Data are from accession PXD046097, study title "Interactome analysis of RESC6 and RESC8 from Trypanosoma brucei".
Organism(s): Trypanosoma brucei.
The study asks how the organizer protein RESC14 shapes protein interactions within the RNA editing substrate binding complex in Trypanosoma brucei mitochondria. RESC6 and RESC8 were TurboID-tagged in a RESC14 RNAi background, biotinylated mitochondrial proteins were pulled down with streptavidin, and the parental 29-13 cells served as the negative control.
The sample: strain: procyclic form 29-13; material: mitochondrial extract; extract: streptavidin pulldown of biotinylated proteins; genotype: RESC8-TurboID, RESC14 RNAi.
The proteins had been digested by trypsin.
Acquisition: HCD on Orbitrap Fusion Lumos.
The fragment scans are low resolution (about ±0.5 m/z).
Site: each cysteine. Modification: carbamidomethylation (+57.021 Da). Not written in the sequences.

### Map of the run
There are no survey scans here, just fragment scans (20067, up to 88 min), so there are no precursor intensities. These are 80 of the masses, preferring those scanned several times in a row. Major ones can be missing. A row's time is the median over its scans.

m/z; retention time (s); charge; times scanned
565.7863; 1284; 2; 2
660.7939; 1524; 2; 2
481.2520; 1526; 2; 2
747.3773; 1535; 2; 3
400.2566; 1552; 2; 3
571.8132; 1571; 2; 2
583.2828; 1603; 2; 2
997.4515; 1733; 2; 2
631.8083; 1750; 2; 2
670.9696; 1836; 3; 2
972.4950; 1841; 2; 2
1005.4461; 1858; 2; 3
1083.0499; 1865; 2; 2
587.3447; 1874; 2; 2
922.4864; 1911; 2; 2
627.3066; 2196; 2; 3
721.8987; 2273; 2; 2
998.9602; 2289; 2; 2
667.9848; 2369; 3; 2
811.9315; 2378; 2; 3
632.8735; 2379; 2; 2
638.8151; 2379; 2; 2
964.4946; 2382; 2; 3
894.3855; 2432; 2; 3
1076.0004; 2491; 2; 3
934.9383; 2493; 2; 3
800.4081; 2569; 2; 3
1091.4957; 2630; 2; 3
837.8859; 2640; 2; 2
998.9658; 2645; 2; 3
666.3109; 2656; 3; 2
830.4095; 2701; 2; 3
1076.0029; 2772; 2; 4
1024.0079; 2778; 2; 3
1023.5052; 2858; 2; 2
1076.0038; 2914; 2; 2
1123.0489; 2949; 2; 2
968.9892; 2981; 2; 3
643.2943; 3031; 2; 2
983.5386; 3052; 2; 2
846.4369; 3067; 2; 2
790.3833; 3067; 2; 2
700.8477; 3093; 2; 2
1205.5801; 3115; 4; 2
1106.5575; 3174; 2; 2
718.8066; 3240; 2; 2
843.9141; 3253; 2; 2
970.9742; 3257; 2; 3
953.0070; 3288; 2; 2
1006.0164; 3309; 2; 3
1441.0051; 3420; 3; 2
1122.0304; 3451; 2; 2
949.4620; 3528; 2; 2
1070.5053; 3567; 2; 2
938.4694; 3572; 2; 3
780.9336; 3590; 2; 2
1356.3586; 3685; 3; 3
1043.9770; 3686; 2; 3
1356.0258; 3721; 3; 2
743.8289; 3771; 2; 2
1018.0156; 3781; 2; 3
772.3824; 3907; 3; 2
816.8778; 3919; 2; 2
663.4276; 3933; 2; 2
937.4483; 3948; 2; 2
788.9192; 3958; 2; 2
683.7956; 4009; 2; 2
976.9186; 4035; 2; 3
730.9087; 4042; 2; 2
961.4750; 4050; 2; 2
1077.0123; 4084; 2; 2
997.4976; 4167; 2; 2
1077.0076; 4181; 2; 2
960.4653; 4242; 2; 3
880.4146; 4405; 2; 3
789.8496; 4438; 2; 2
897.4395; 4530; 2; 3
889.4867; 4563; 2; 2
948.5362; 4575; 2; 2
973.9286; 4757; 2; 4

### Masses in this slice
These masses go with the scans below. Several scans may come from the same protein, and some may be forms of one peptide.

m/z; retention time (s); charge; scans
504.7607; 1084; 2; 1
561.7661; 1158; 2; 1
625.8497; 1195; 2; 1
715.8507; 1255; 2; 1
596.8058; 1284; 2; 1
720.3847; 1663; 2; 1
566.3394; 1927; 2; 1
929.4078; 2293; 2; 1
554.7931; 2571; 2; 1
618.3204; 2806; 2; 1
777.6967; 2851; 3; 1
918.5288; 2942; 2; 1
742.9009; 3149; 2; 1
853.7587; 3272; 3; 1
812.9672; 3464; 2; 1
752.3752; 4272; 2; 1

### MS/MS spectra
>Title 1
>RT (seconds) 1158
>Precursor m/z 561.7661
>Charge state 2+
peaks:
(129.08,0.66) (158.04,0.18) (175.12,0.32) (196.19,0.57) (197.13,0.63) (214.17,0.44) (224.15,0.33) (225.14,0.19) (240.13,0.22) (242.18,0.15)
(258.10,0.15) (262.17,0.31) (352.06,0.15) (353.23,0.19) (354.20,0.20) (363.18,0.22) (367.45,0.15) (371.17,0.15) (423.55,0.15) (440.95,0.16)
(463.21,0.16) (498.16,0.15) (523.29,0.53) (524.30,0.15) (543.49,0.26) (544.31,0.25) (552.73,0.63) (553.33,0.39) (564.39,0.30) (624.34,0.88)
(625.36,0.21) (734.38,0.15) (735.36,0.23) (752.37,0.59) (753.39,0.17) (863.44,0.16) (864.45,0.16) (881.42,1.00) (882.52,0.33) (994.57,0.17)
Explained peaks: [(175.12, "y1 +R"), (262.17, "y2 +S"), (363.18, "y3 +T"), (523.29, "y4 +C"), (624.34, "y5 +T"), (752.37, "y6 +Q"), (881.42, "y7 +E"), (994.57, "y8 +L"), (242.18, "b2 +QL"), (371.17, "b3 +E"), (158.04, "y1-NH3"), (734.38, "y6-H2O"), (735.36, "y6-NH3"), (863.44, "y7-H2O"), (864.45, "y7-NH3"), (224.15, "b2-H2O"), (353.23, "b3-H2O"), (354.20, "b3-NH3"), (214.17, "a2"), (552.73, "p-H2O^2"), (524.30, "y4 isotope"), (625.36, "y5 isotope"), (753.39, "y6 isotope"), (882.52, "y7 isotope")]
Sequence: QLEQTCTSR (99%)

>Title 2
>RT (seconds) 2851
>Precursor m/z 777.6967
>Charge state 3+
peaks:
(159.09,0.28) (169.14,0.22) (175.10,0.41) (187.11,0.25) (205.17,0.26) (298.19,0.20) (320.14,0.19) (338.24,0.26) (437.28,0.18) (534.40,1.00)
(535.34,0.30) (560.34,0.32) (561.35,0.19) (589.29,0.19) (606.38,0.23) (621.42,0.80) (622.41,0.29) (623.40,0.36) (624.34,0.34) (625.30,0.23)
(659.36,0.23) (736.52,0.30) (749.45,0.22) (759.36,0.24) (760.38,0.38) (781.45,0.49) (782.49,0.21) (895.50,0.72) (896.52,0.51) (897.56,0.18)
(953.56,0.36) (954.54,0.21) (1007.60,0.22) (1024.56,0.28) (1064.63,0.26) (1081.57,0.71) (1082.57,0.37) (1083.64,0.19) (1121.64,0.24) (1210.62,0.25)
Explained peaks: [(175.10, "y1 +R"), (338.24, "y2 +Y"), (437.28, "y3 +V"), (534.40, "y4 +P"), (621.42, "y5 +S"), (781.45, "y6 +C"), (895.50, "y7 +N"), (1024.56, "y8 +E"), (1081.57, "y9 +G"), (1210.62, "y10 +E"), (205.17, "b2 +FG"), (623.40, "b6"), (736.52, "b7 +I"), (953.56, "b9 +CG"), (1121.64, "b11 +PA"), (187.11, "b2-H2O"), (535.34, "y4 isotope"), (622.41, "y5 isotope"), (782.49, "y6 isotope"), (954.54, "b9 isotope"), (1082.57, "y9 isotope")]
Sequence: FGPLAHICGPAEGENCSPVYR (99%)

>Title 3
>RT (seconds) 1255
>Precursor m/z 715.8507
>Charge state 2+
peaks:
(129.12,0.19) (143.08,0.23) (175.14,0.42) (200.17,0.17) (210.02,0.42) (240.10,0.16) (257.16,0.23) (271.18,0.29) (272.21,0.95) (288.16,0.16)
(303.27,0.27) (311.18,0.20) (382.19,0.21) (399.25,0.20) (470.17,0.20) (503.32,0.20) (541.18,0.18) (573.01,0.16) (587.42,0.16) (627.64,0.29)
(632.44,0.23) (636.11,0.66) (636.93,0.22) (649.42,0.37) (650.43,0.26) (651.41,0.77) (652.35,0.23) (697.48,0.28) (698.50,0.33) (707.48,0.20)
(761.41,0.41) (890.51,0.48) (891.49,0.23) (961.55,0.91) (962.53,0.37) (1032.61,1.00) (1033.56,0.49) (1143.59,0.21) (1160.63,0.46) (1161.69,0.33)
Explained peaks: [(175.14, "y1 +R"), (303.27, "y2 +K"), (503.32, "y4 +AE"), (632.44, "y5 +E"), (761.41, "y6 +E"), (890.51, "y7 +E"), (961.55, "y8 +A"), (1032.61, "y9 +A"), (1160.63, "y10 +Q"), (143.08, "b2 +AA"), (271.18, "b3 +Q"), (399.25, "b4 +Q"), (470.17, "b5 +A"), (1143.59, "y10-NH3"), (382.19, "b4-NH3"), (891.49, "y7 isotope"), (962.53, "y8 isotope"), (1033.56, "y9 isotope"), (1161.69, "y10 isotope")]
Sequence: AAQQAAEEEAEKR (99%)

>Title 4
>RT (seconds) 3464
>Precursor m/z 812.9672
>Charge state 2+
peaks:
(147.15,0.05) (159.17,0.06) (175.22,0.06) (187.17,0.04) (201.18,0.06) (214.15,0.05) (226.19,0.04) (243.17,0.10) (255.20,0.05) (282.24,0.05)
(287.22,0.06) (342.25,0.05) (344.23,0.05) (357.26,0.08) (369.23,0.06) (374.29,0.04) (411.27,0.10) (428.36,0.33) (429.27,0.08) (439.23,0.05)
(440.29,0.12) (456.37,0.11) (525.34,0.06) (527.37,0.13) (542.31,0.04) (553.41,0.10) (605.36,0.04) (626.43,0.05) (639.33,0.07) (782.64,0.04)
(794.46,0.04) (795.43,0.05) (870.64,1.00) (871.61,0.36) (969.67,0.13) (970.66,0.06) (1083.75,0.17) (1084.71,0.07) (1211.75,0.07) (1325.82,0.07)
Explained peaks: [(175.22, "y1 +R"), (428.36, "y4 +PGV"), (527.37, "y5 +V"), (626.43, "y6 +V"), (870.64, "y8 +PF"), (969.67, "y9 +V"), (1083.75, "y10 +N"), (1211.75, "y11 +Q"), (1325.82, "y12 +N"), (201.18, "b2 +LS"), (411.27, "y4-NH3"), (282.24, "b3-H2O"), (525.34, "b5-NH3"), (639.33, "b6-NH3"), (429.27, "y4 isotope"), (871.61, "y8 isotope"), (970.66, "y9 isotope"), (1084.71, "y10 isotope")]
Sequence: LSVNQNVPFVVPGVR (99%)

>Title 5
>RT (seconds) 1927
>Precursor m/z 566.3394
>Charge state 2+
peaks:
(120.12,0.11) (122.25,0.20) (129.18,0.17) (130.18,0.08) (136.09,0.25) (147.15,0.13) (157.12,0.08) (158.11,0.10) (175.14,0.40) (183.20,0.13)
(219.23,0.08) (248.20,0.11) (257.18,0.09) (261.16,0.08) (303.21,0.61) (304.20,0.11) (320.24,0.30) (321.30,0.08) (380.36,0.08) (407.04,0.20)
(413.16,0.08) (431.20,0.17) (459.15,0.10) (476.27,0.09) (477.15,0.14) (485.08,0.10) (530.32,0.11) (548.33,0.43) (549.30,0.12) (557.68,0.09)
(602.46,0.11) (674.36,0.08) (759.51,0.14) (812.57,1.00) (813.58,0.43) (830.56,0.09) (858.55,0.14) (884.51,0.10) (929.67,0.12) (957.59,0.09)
Explained peaks: [(175.14, "y1 +R"), (602.46, "y5"), (812.57, "y7 +PL"), (407.04, "y7^2"), (485.08, "y8^2 +R"), (320.24, "b2 +YR"), (530.32, "b4 +PL"), (759.51, "b6 +TQ"), (380.36, "b6^2"), (858.55, "b7 +V"), (957.59, "b8 +V"), (157.12, "y1-H2O"), (158.11, "y1-NH3"), (257.18, "y2-NH3"), (303.21, "b2-NH3"), (830.56, "a7"), (557.68, "p-H2O^2"), (813.58, "y7 isotope")]
Sequence: YRPLTQVVR (99%)

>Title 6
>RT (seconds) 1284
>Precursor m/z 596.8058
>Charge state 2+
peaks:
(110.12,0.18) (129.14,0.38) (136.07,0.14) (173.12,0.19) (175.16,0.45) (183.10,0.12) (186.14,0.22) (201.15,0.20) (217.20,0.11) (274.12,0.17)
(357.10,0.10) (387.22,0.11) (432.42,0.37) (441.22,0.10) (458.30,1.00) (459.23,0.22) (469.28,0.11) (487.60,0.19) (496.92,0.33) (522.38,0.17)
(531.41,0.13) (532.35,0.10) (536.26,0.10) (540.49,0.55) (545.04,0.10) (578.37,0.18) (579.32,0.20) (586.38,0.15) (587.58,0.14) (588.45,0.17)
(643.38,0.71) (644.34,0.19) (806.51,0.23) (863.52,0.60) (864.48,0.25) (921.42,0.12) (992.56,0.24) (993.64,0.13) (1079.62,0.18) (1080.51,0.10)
Explained peaks: [(175.16, "y1 +R"), (458.30, "y4 +PAD"), (586.38, "y5 +K"), (643.38, "y6 +G"), (806.51, "y7 +Y"), (863.52, "y8 +G"), (432.42, "y8^2"), (992.56, "y9 +E"), (496.92, "y9^2"), (1079.62, "y10 +S"), (540.49, "y10^2"), (201.15, "b2 +LS"), (387.22, "b4 +EG"), (441.22, "y4-NH3"), (531.41, "y10-H2O^2"), (183.10, "b2-H2O"), (173.12, "a2"), (579.32, "a6"), (136.07, "immonium Y"), (459.23, "y4 isotope"), (644.34, "y6 isotope"), (864.48, "y8 isotope"), (993.64, "y9 isotope"), (1080.51, "y10 isotope")]
Sequence: LSEGYGKPADR (99%)

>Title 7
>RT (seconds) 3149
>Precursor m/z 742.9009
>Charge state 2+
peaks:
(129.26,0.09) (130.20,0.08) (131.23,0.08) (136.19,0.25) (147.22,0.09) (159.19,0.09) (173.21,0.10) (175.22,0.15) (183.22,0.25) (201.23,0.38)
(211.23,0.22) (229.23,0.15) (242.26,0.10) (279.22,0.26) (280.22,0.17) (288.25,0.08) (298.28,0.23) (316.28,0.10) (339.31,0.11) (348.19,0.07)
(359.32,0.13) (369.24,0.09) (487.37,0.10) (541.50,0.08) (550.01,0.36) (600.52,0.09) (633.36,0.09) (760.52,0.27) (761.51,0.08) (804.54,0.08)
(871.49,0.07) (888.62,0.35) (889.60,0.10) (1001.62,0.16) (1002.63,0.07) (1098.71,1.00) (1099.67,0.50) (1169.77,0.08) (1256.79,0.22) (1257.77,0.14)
Explained peaks: [(175.22, "y1 +R"), (359.32, "y3 +AI"), (487.37, "y4 +Q"), (600.52, "y5 +L"), (760.52, "y6 +C"), (888.62, "y7 +Q"), (1001.62, "y8 +L"), (1098.71, "y9 +P"), (550.01, "y9^2"), (1169.77, "y10 +A"), (1256.79, "y11 +S"), (229.23, "b2 +EV"), (316.28, "b3 +S"), (871.49, "y7-NH3"), (211.23, "b2-H2O"), (298.28, "b3-H2O"), (369.24, "b4-H2O"), (201.23, "a2"), (761.51, "y6 isotope"), (889.60, "y7 isotope"), (1002.63, "y8 isotope"), (1099.67, "y9 isotope"), (1257.77, "y11 isotope")]
Sequence: EVSAPLQCLQAIR (99%)

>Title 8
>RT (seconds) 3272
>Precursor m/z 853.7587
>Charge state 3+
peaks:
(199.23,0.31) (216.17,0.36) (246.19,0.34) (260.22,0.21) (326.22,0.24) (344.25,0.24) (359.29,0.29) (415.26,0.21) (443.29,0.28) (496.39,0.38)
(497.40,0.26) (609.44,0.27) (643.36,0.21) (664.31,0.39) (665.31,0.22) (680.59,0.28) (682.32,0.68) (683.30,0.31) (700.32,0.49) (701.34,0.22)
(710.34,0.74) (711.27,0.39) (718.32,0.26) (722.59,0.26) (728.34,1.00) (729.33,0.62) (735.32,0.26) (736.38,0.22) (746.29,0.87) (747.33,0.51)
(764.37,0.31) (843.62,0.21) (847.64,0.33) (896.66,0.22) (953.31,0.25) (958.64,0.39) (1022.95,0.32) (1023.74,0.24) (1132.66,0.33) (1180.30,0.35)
Explained peaks: [(260.22, "y2 +IK"), (359.29, "y3 +V"), (496.39, "y4 +H"), (609.44, "y5 +L"), (680.59, "y6 +A"), (843.62, "y7 +Y"), (1132.66, "y9 +CE"), (746.29, "y12^2 +DNE"), (896.66, "y15^2 +GED"), (953.31, "y16^2 +L"), (216.17, "b3 +AGS"), (344.25, "b4 +Q"), (443.29, "b5 +V"), (326.22, "b4-H2O"), (415.26, "a5")]
Sequence: AGSQVVLLGEDDNECEYALHVIK (99%)

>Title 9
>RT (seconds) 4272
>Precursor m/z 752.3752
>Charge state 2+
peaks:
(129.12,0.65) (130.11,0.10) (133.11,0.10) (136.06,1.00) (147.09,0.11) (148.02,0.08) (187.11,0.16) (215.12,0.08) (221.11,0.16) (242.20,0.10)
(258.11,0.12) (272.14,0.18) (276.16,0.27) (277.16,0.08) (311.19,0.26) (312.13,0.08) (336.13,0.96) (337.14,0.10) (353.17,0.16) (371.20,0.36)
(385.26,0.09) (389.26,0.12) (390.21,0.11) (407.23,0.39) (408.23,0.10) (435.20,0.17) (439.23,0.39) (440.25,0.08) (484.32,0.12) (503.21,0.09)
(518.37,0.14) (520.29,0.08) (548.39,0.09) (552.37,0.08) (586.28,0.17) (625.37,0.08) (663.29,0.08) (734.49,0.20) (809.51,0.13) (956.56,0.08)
Explained peaks: [(148.02, "y1 +E"), (311.19, "y2 +Y"), (439.23, "y3 +K"), (586.28, "y4 +F"), (956.56, "y7 +EQL"), (221.11, "b2 +YG"), (336.13, "b3 +D"), (435.20, "b4 +V"), (548.39, "b5 +I"), (407.23, "a4"), (520.29, "a5"), (440.25, "y3 isotope")]
Sequence: YGDVIEQLFKYE (99%)

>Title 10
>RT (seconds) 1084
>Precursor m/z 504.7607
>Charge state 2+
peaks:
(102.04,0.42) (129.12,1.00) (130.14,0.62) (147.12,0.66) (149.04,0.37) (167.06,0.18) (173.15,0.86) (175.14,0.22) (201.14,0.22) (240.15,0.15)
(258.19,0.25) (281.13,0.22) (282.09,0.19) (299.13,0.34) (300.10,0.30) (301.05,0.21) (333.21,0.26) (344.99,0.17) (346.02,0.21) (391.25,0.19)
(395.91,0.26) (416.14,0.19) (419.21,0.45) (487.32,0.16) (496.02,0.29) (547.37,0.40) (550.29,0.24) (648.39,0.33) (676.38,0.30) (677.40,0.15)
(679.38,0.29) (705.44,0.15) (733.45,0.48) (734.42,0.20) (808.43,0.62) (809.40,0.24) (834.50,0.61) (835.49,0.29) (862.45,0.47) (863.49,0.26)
Explained peaks: [(147.12, "y1 +K"), (333.21, "y3 +GE"), (419.21, "b3 +RYV"), (547.37, "b4 +Q"), (676.38, "b5 +E"), (733.45, "b6 +G"), (862.45, "b7 +E"), (258.19, "y2-H2O"), (129.12, "a1"), (391.25, "a3"), (705.44, "a6"), (496.02, "p-H2O^2"), (677.40, "b5 isotope"), (734.42, "b6 isotope"), (863.49, "b7 isotope")]
Sequence: RYVQEGEK (95%)

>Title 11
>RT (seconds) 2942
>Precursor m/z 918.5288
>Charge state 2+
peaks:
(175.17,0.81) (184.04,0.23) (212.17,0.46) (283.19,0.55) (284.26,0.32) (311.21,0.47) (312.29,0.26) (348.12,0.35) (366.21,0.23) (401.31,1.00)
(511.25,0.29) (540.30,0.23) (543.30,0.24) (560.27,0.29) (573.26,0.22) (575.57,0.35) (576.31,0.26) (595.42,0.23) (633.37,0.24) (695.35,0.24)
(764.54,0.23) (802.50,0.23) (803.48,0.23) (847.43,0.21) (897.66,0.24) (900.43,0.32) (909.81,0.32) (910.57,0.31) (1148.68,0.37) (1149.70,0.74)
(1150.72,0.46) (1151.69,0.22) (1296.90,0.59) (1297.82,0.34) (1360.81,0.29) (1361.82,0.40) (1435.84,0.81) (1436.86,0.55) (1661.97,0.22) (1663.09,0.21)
Explained peaks: [(175.17, "y1 +R"), (401.31, "y3 +IL"), (1296.90, "y11"), (540.30, "b5"), (1435.84, "b13"), (1661.97, "b15 +IL"), (366.21, "b4-H2O"), (847.43, "b8-NH3"), (595.42, "b11-H2O^2"), (909.81, "p-H2O^2"), (1297.82, "y11 isotope"), (1436.86, "b13 isotope"), (1663.09, "b15 isotope")]
Sequence: GIVNRPLNQTNIDILR (90%)

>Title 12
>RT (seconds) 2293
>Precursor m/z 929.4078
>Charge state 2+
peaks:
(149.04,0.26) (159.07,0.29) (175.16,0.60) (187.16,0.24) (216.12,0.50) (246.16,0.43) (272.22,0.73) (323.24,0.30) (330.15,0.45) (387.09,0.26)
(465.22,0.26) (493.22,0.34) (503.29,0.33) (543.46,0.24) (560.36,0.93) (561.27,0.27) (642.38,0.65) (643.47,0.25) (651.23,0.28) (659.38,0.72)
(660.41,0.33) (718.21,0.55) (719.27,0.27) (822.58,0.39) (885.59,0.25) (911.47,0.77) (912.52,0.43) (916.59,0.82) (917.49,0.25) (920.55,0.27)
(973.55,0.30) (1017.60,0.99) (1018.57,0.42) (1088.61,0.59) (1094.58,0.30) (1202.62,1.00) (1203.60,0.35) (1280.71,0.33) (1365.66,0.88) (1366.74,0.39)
Explained peaks: [(175.16, "y1 +R"), (272.22, "y2 +P"), (642.38, "y5 +PCI"), (916.59, "y8 +GGC"), (1017.60, "y9 +T"), (1088.61, "y10 +A"), (1202.62, "y11 +N"), (1365.66, "y12 +Y"), (216.12, "b2 +TN"), (330.15, "b3 +N"), (493.22, "b4 +Y"), (465.22, "a4"), (920.55, "p-H2O^2"), (643.47, "y5 isotope"), (917.49, "y8 isotope"), (1018.57, "y9 isotope"), (1203.60, "y11 isotope"), (1366.74, "y12 isotope")]
Sequence: TNNYYNATGGCPCIPR (99%)

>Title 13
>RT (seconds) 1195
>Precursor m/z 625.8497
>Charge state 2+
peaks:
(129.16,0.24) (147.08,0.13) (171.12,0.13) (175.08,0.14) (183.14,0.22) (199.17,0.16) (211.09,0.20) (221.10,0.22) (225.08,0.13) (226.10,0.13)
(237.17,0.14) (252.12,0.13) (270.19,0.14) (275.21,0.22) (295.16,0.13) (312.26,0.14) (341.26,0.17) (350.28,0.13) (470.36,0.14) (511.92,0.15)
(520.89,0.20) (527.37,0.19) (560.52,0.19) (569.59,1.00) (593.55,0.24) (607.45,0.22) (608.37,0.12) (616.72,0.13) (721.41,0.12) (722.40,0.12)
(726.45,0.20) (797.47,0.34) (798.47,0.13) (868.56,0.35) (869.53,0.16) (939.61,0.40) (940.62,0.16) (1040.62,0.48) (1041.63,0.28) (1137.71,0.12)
Explained peaks: [(147.08, "y1 +K"), (275.21, "y2 +K"), (527.37, "y4 +HD"), (726.45, "y6 +AQ"), (797.47, "y7 +A"), (868.56, "y8 +A"), (939.61, "y9 +A"), (470.36, "y9^2"), (1040.62, "y10 +T"), (520.89, "y10^2"), (1137.71, "y11 +P"), (569.59, "y11^2"), (211.09, "b2 +LP"), (312.26, "b3 +T"), (129.16, "y1-H2O"), (560.52, "y11-H2O^2"), (183.14, "a2"), (616.72, "p-H2O^2"), (798.47, "y7 isotope"), (869.53, "y8 isotope"), (940.62, "y9 isotope"), (1041.63, "y10 isotope")]
Sequence: LPTAAAAQHDKK (99%)

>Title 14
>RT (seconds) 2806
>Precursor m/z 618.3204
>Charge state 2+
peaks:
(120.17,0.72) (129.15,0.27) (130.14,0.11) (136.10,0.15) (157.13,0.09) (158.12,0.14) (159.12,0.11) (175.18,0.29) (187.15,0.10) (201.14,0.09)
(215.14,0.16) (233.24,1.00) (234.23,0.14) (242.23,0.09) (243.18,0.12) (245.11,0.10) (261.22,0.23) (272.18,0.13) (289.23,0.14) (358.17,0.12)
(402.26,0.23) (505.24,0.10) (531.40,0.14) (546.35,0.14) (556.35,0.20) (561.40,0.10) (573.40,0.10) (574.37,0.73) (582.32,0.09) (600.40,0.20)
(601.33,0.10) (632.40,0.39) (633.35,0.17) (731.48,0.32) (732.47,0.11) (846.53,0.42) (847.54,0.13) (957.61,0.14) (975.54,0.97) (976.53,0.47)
Explained peaks: [(175.18, "y1 +R"), (289.23, "y3 +GG"), (402.26, "y4 +I"), (531.40, "y5 +E"), (632.40, "y6 +T"), (731.48, "y7 +V"), (846.53, "y8 +D"), (975.54, "y9 +E"), (261.22, "b2 +FI"), (505.24, "b4 +ED"), (157.13, "y1-H2O"), (158.12, "y1-NH3"), (215.14, "y2-NH3"), (272.18, "y3-NH3"), (243.18, "b2-H2O"), (233.24, "a2"), (633.35, "y6 isotope"), (732.47, "y7 isotope"), (847.54, "y8 isotope"), (976.53, "y9 isotope")]
Sequence: FIEDVTEIGGR (99%)

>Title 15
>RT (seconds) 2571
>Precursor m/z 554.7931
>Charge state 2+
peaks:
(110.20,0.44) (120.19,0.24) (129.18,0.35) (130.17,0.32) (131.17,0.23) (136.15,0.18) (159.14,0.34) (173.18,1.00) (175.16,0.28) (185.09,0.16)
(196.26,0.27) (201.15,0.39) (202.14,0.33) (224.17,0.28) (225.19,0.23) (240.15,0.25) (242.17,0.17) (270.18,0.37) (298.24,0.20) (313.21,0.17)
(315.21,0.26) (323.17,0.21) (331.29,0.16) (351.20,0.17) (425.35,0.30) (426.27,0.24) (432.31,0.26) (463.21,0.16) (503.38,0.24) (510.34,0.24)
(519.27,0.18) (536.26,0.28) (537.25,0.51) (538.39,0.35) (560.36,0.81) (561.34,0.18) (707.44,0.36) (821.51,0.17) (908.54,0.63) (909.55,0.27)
Explained peaks: [(175.16, "y1 +R"), (432.31, "y4 +SIG"), (503.38, "y5 +A"), (560.36, "y6 +G"), (707.44, "y7 +F"), (821.51, "y8 +N"), (908.54, "y9 +S"), (201.15, "b2 +SL"), (270.18, "b3-H2O"), (173.18, "a2"), (120.19, "immonium F"), (561.34, "y6 isotope"), (909.55, "y9 isotope")]
Sequence: SLSNFGASIGR (99%)

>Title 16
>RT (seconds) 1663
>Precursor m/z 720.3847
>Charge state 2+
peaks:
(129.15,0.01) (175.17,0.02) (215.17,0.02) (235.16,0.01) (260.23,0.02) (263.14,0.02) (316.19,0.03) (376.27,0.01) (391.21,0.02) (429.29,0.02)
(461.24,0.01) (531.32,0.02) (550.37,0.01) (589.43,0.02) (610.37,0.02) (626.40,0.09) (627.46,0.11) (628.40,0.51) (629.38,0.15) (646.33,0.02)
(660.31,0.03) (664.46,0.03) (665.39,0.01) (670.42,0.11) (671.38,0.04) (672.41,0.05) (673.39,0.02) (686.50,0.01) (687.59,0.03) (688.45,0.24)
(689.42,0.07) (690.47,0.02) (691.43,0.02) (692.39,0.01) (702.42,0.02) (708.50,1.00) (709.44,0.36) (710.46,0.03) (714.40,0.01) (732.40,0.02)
Explained peaks: -
Sequence: none found

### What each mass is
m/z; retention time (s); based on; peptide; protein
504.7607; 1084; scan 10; RYVQEGEK; Flagellar radial spoke component, putative (Q385W9)
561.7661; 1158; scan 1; QLEQTCTSR; Fatty acyl CoA syntetase 1 (Q38FC0)
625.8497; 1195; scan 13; LPTAAAAQHDKK; Tb04.3I12.240
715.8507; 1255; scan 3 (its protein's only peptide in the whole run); AAQQAAEEEAEKR; Tb07.13M20.660 (rests on one peptide)
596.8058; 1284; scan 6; LSEGYGKPADR; Heat shock protein, putative (Q38F93)
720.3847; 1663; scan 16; unknown; -
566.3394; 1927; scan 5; YRPLTQVVR; Flagellar radial spoke component, putative (Q385W9)
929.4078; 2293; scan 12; TNNYYNATGGCPCIPR; Tb04.3I12.240
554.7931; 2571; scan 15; SLSNFGASIGR; Fatty acyl CoA syntetase 1 (Q38FC0)
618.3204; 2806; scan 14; FIEDVTEIGGR; Tb06.4F7.930
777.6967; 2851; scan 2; FGPLAHICGPAEGENCSPVYR; Fatty acyl CoA syntetase 1 (Q38FC0)
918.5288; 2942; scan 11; GIVNRPLNQTNIDILR; Tb04.3I12.240
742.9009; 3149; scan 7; EVSAPLQCLQAIR; 28H13.415
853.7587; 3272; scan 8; AGSQVVLLGEDDNECEYALHVIK; 28H13.415
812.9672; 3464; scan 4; LSVNQNVPFVVPGVR; Heat shock protein, putative (Q38F93)
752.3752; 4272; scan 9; YGDVIEQLFKYE; Fatty acyl CoA syntetase 1 (Q38FC0)

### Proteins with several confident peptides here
- Scans 1, 2, 9 and 15: 4 peptides of Fatty acyl CoA syntetase 1 (Tb09.160.2770, Q38FC0). These scans cover residues 29-49, 74-82, 639-649 and 687-698 of its 698 residues.
- Scans 4 and 6: 2 peptides of Heat shock protein, putative (Tb09.160.3090, Q38F93). These scans cover residues 371-385 and 451-461 of its 833 residues.
- Scans 5 and 10: 2 peptides of Flagellar radial spoke component, putative (Tb11.02.2060, Q385W9). These scans cover residues 193-200 and 333-341 of its 585 residues.
- Scans 7 and 8: 2 peptides of Enoyl-CoA hydratase/Enoyl-CoA isomerase/3-hydroxyacyl-CoA dehydrogenase, putative (28H13.415, Q586V7). These scans cover residues 276-288 and 372-394 of its 803 residues.
- Scans 11, 12 and 13: 3 peptides of Uncharacterized protein (Tb04.3I12.240, Q583F4). These scans cover residues 28-39, 63-78 and 236-251 of its 278 residues.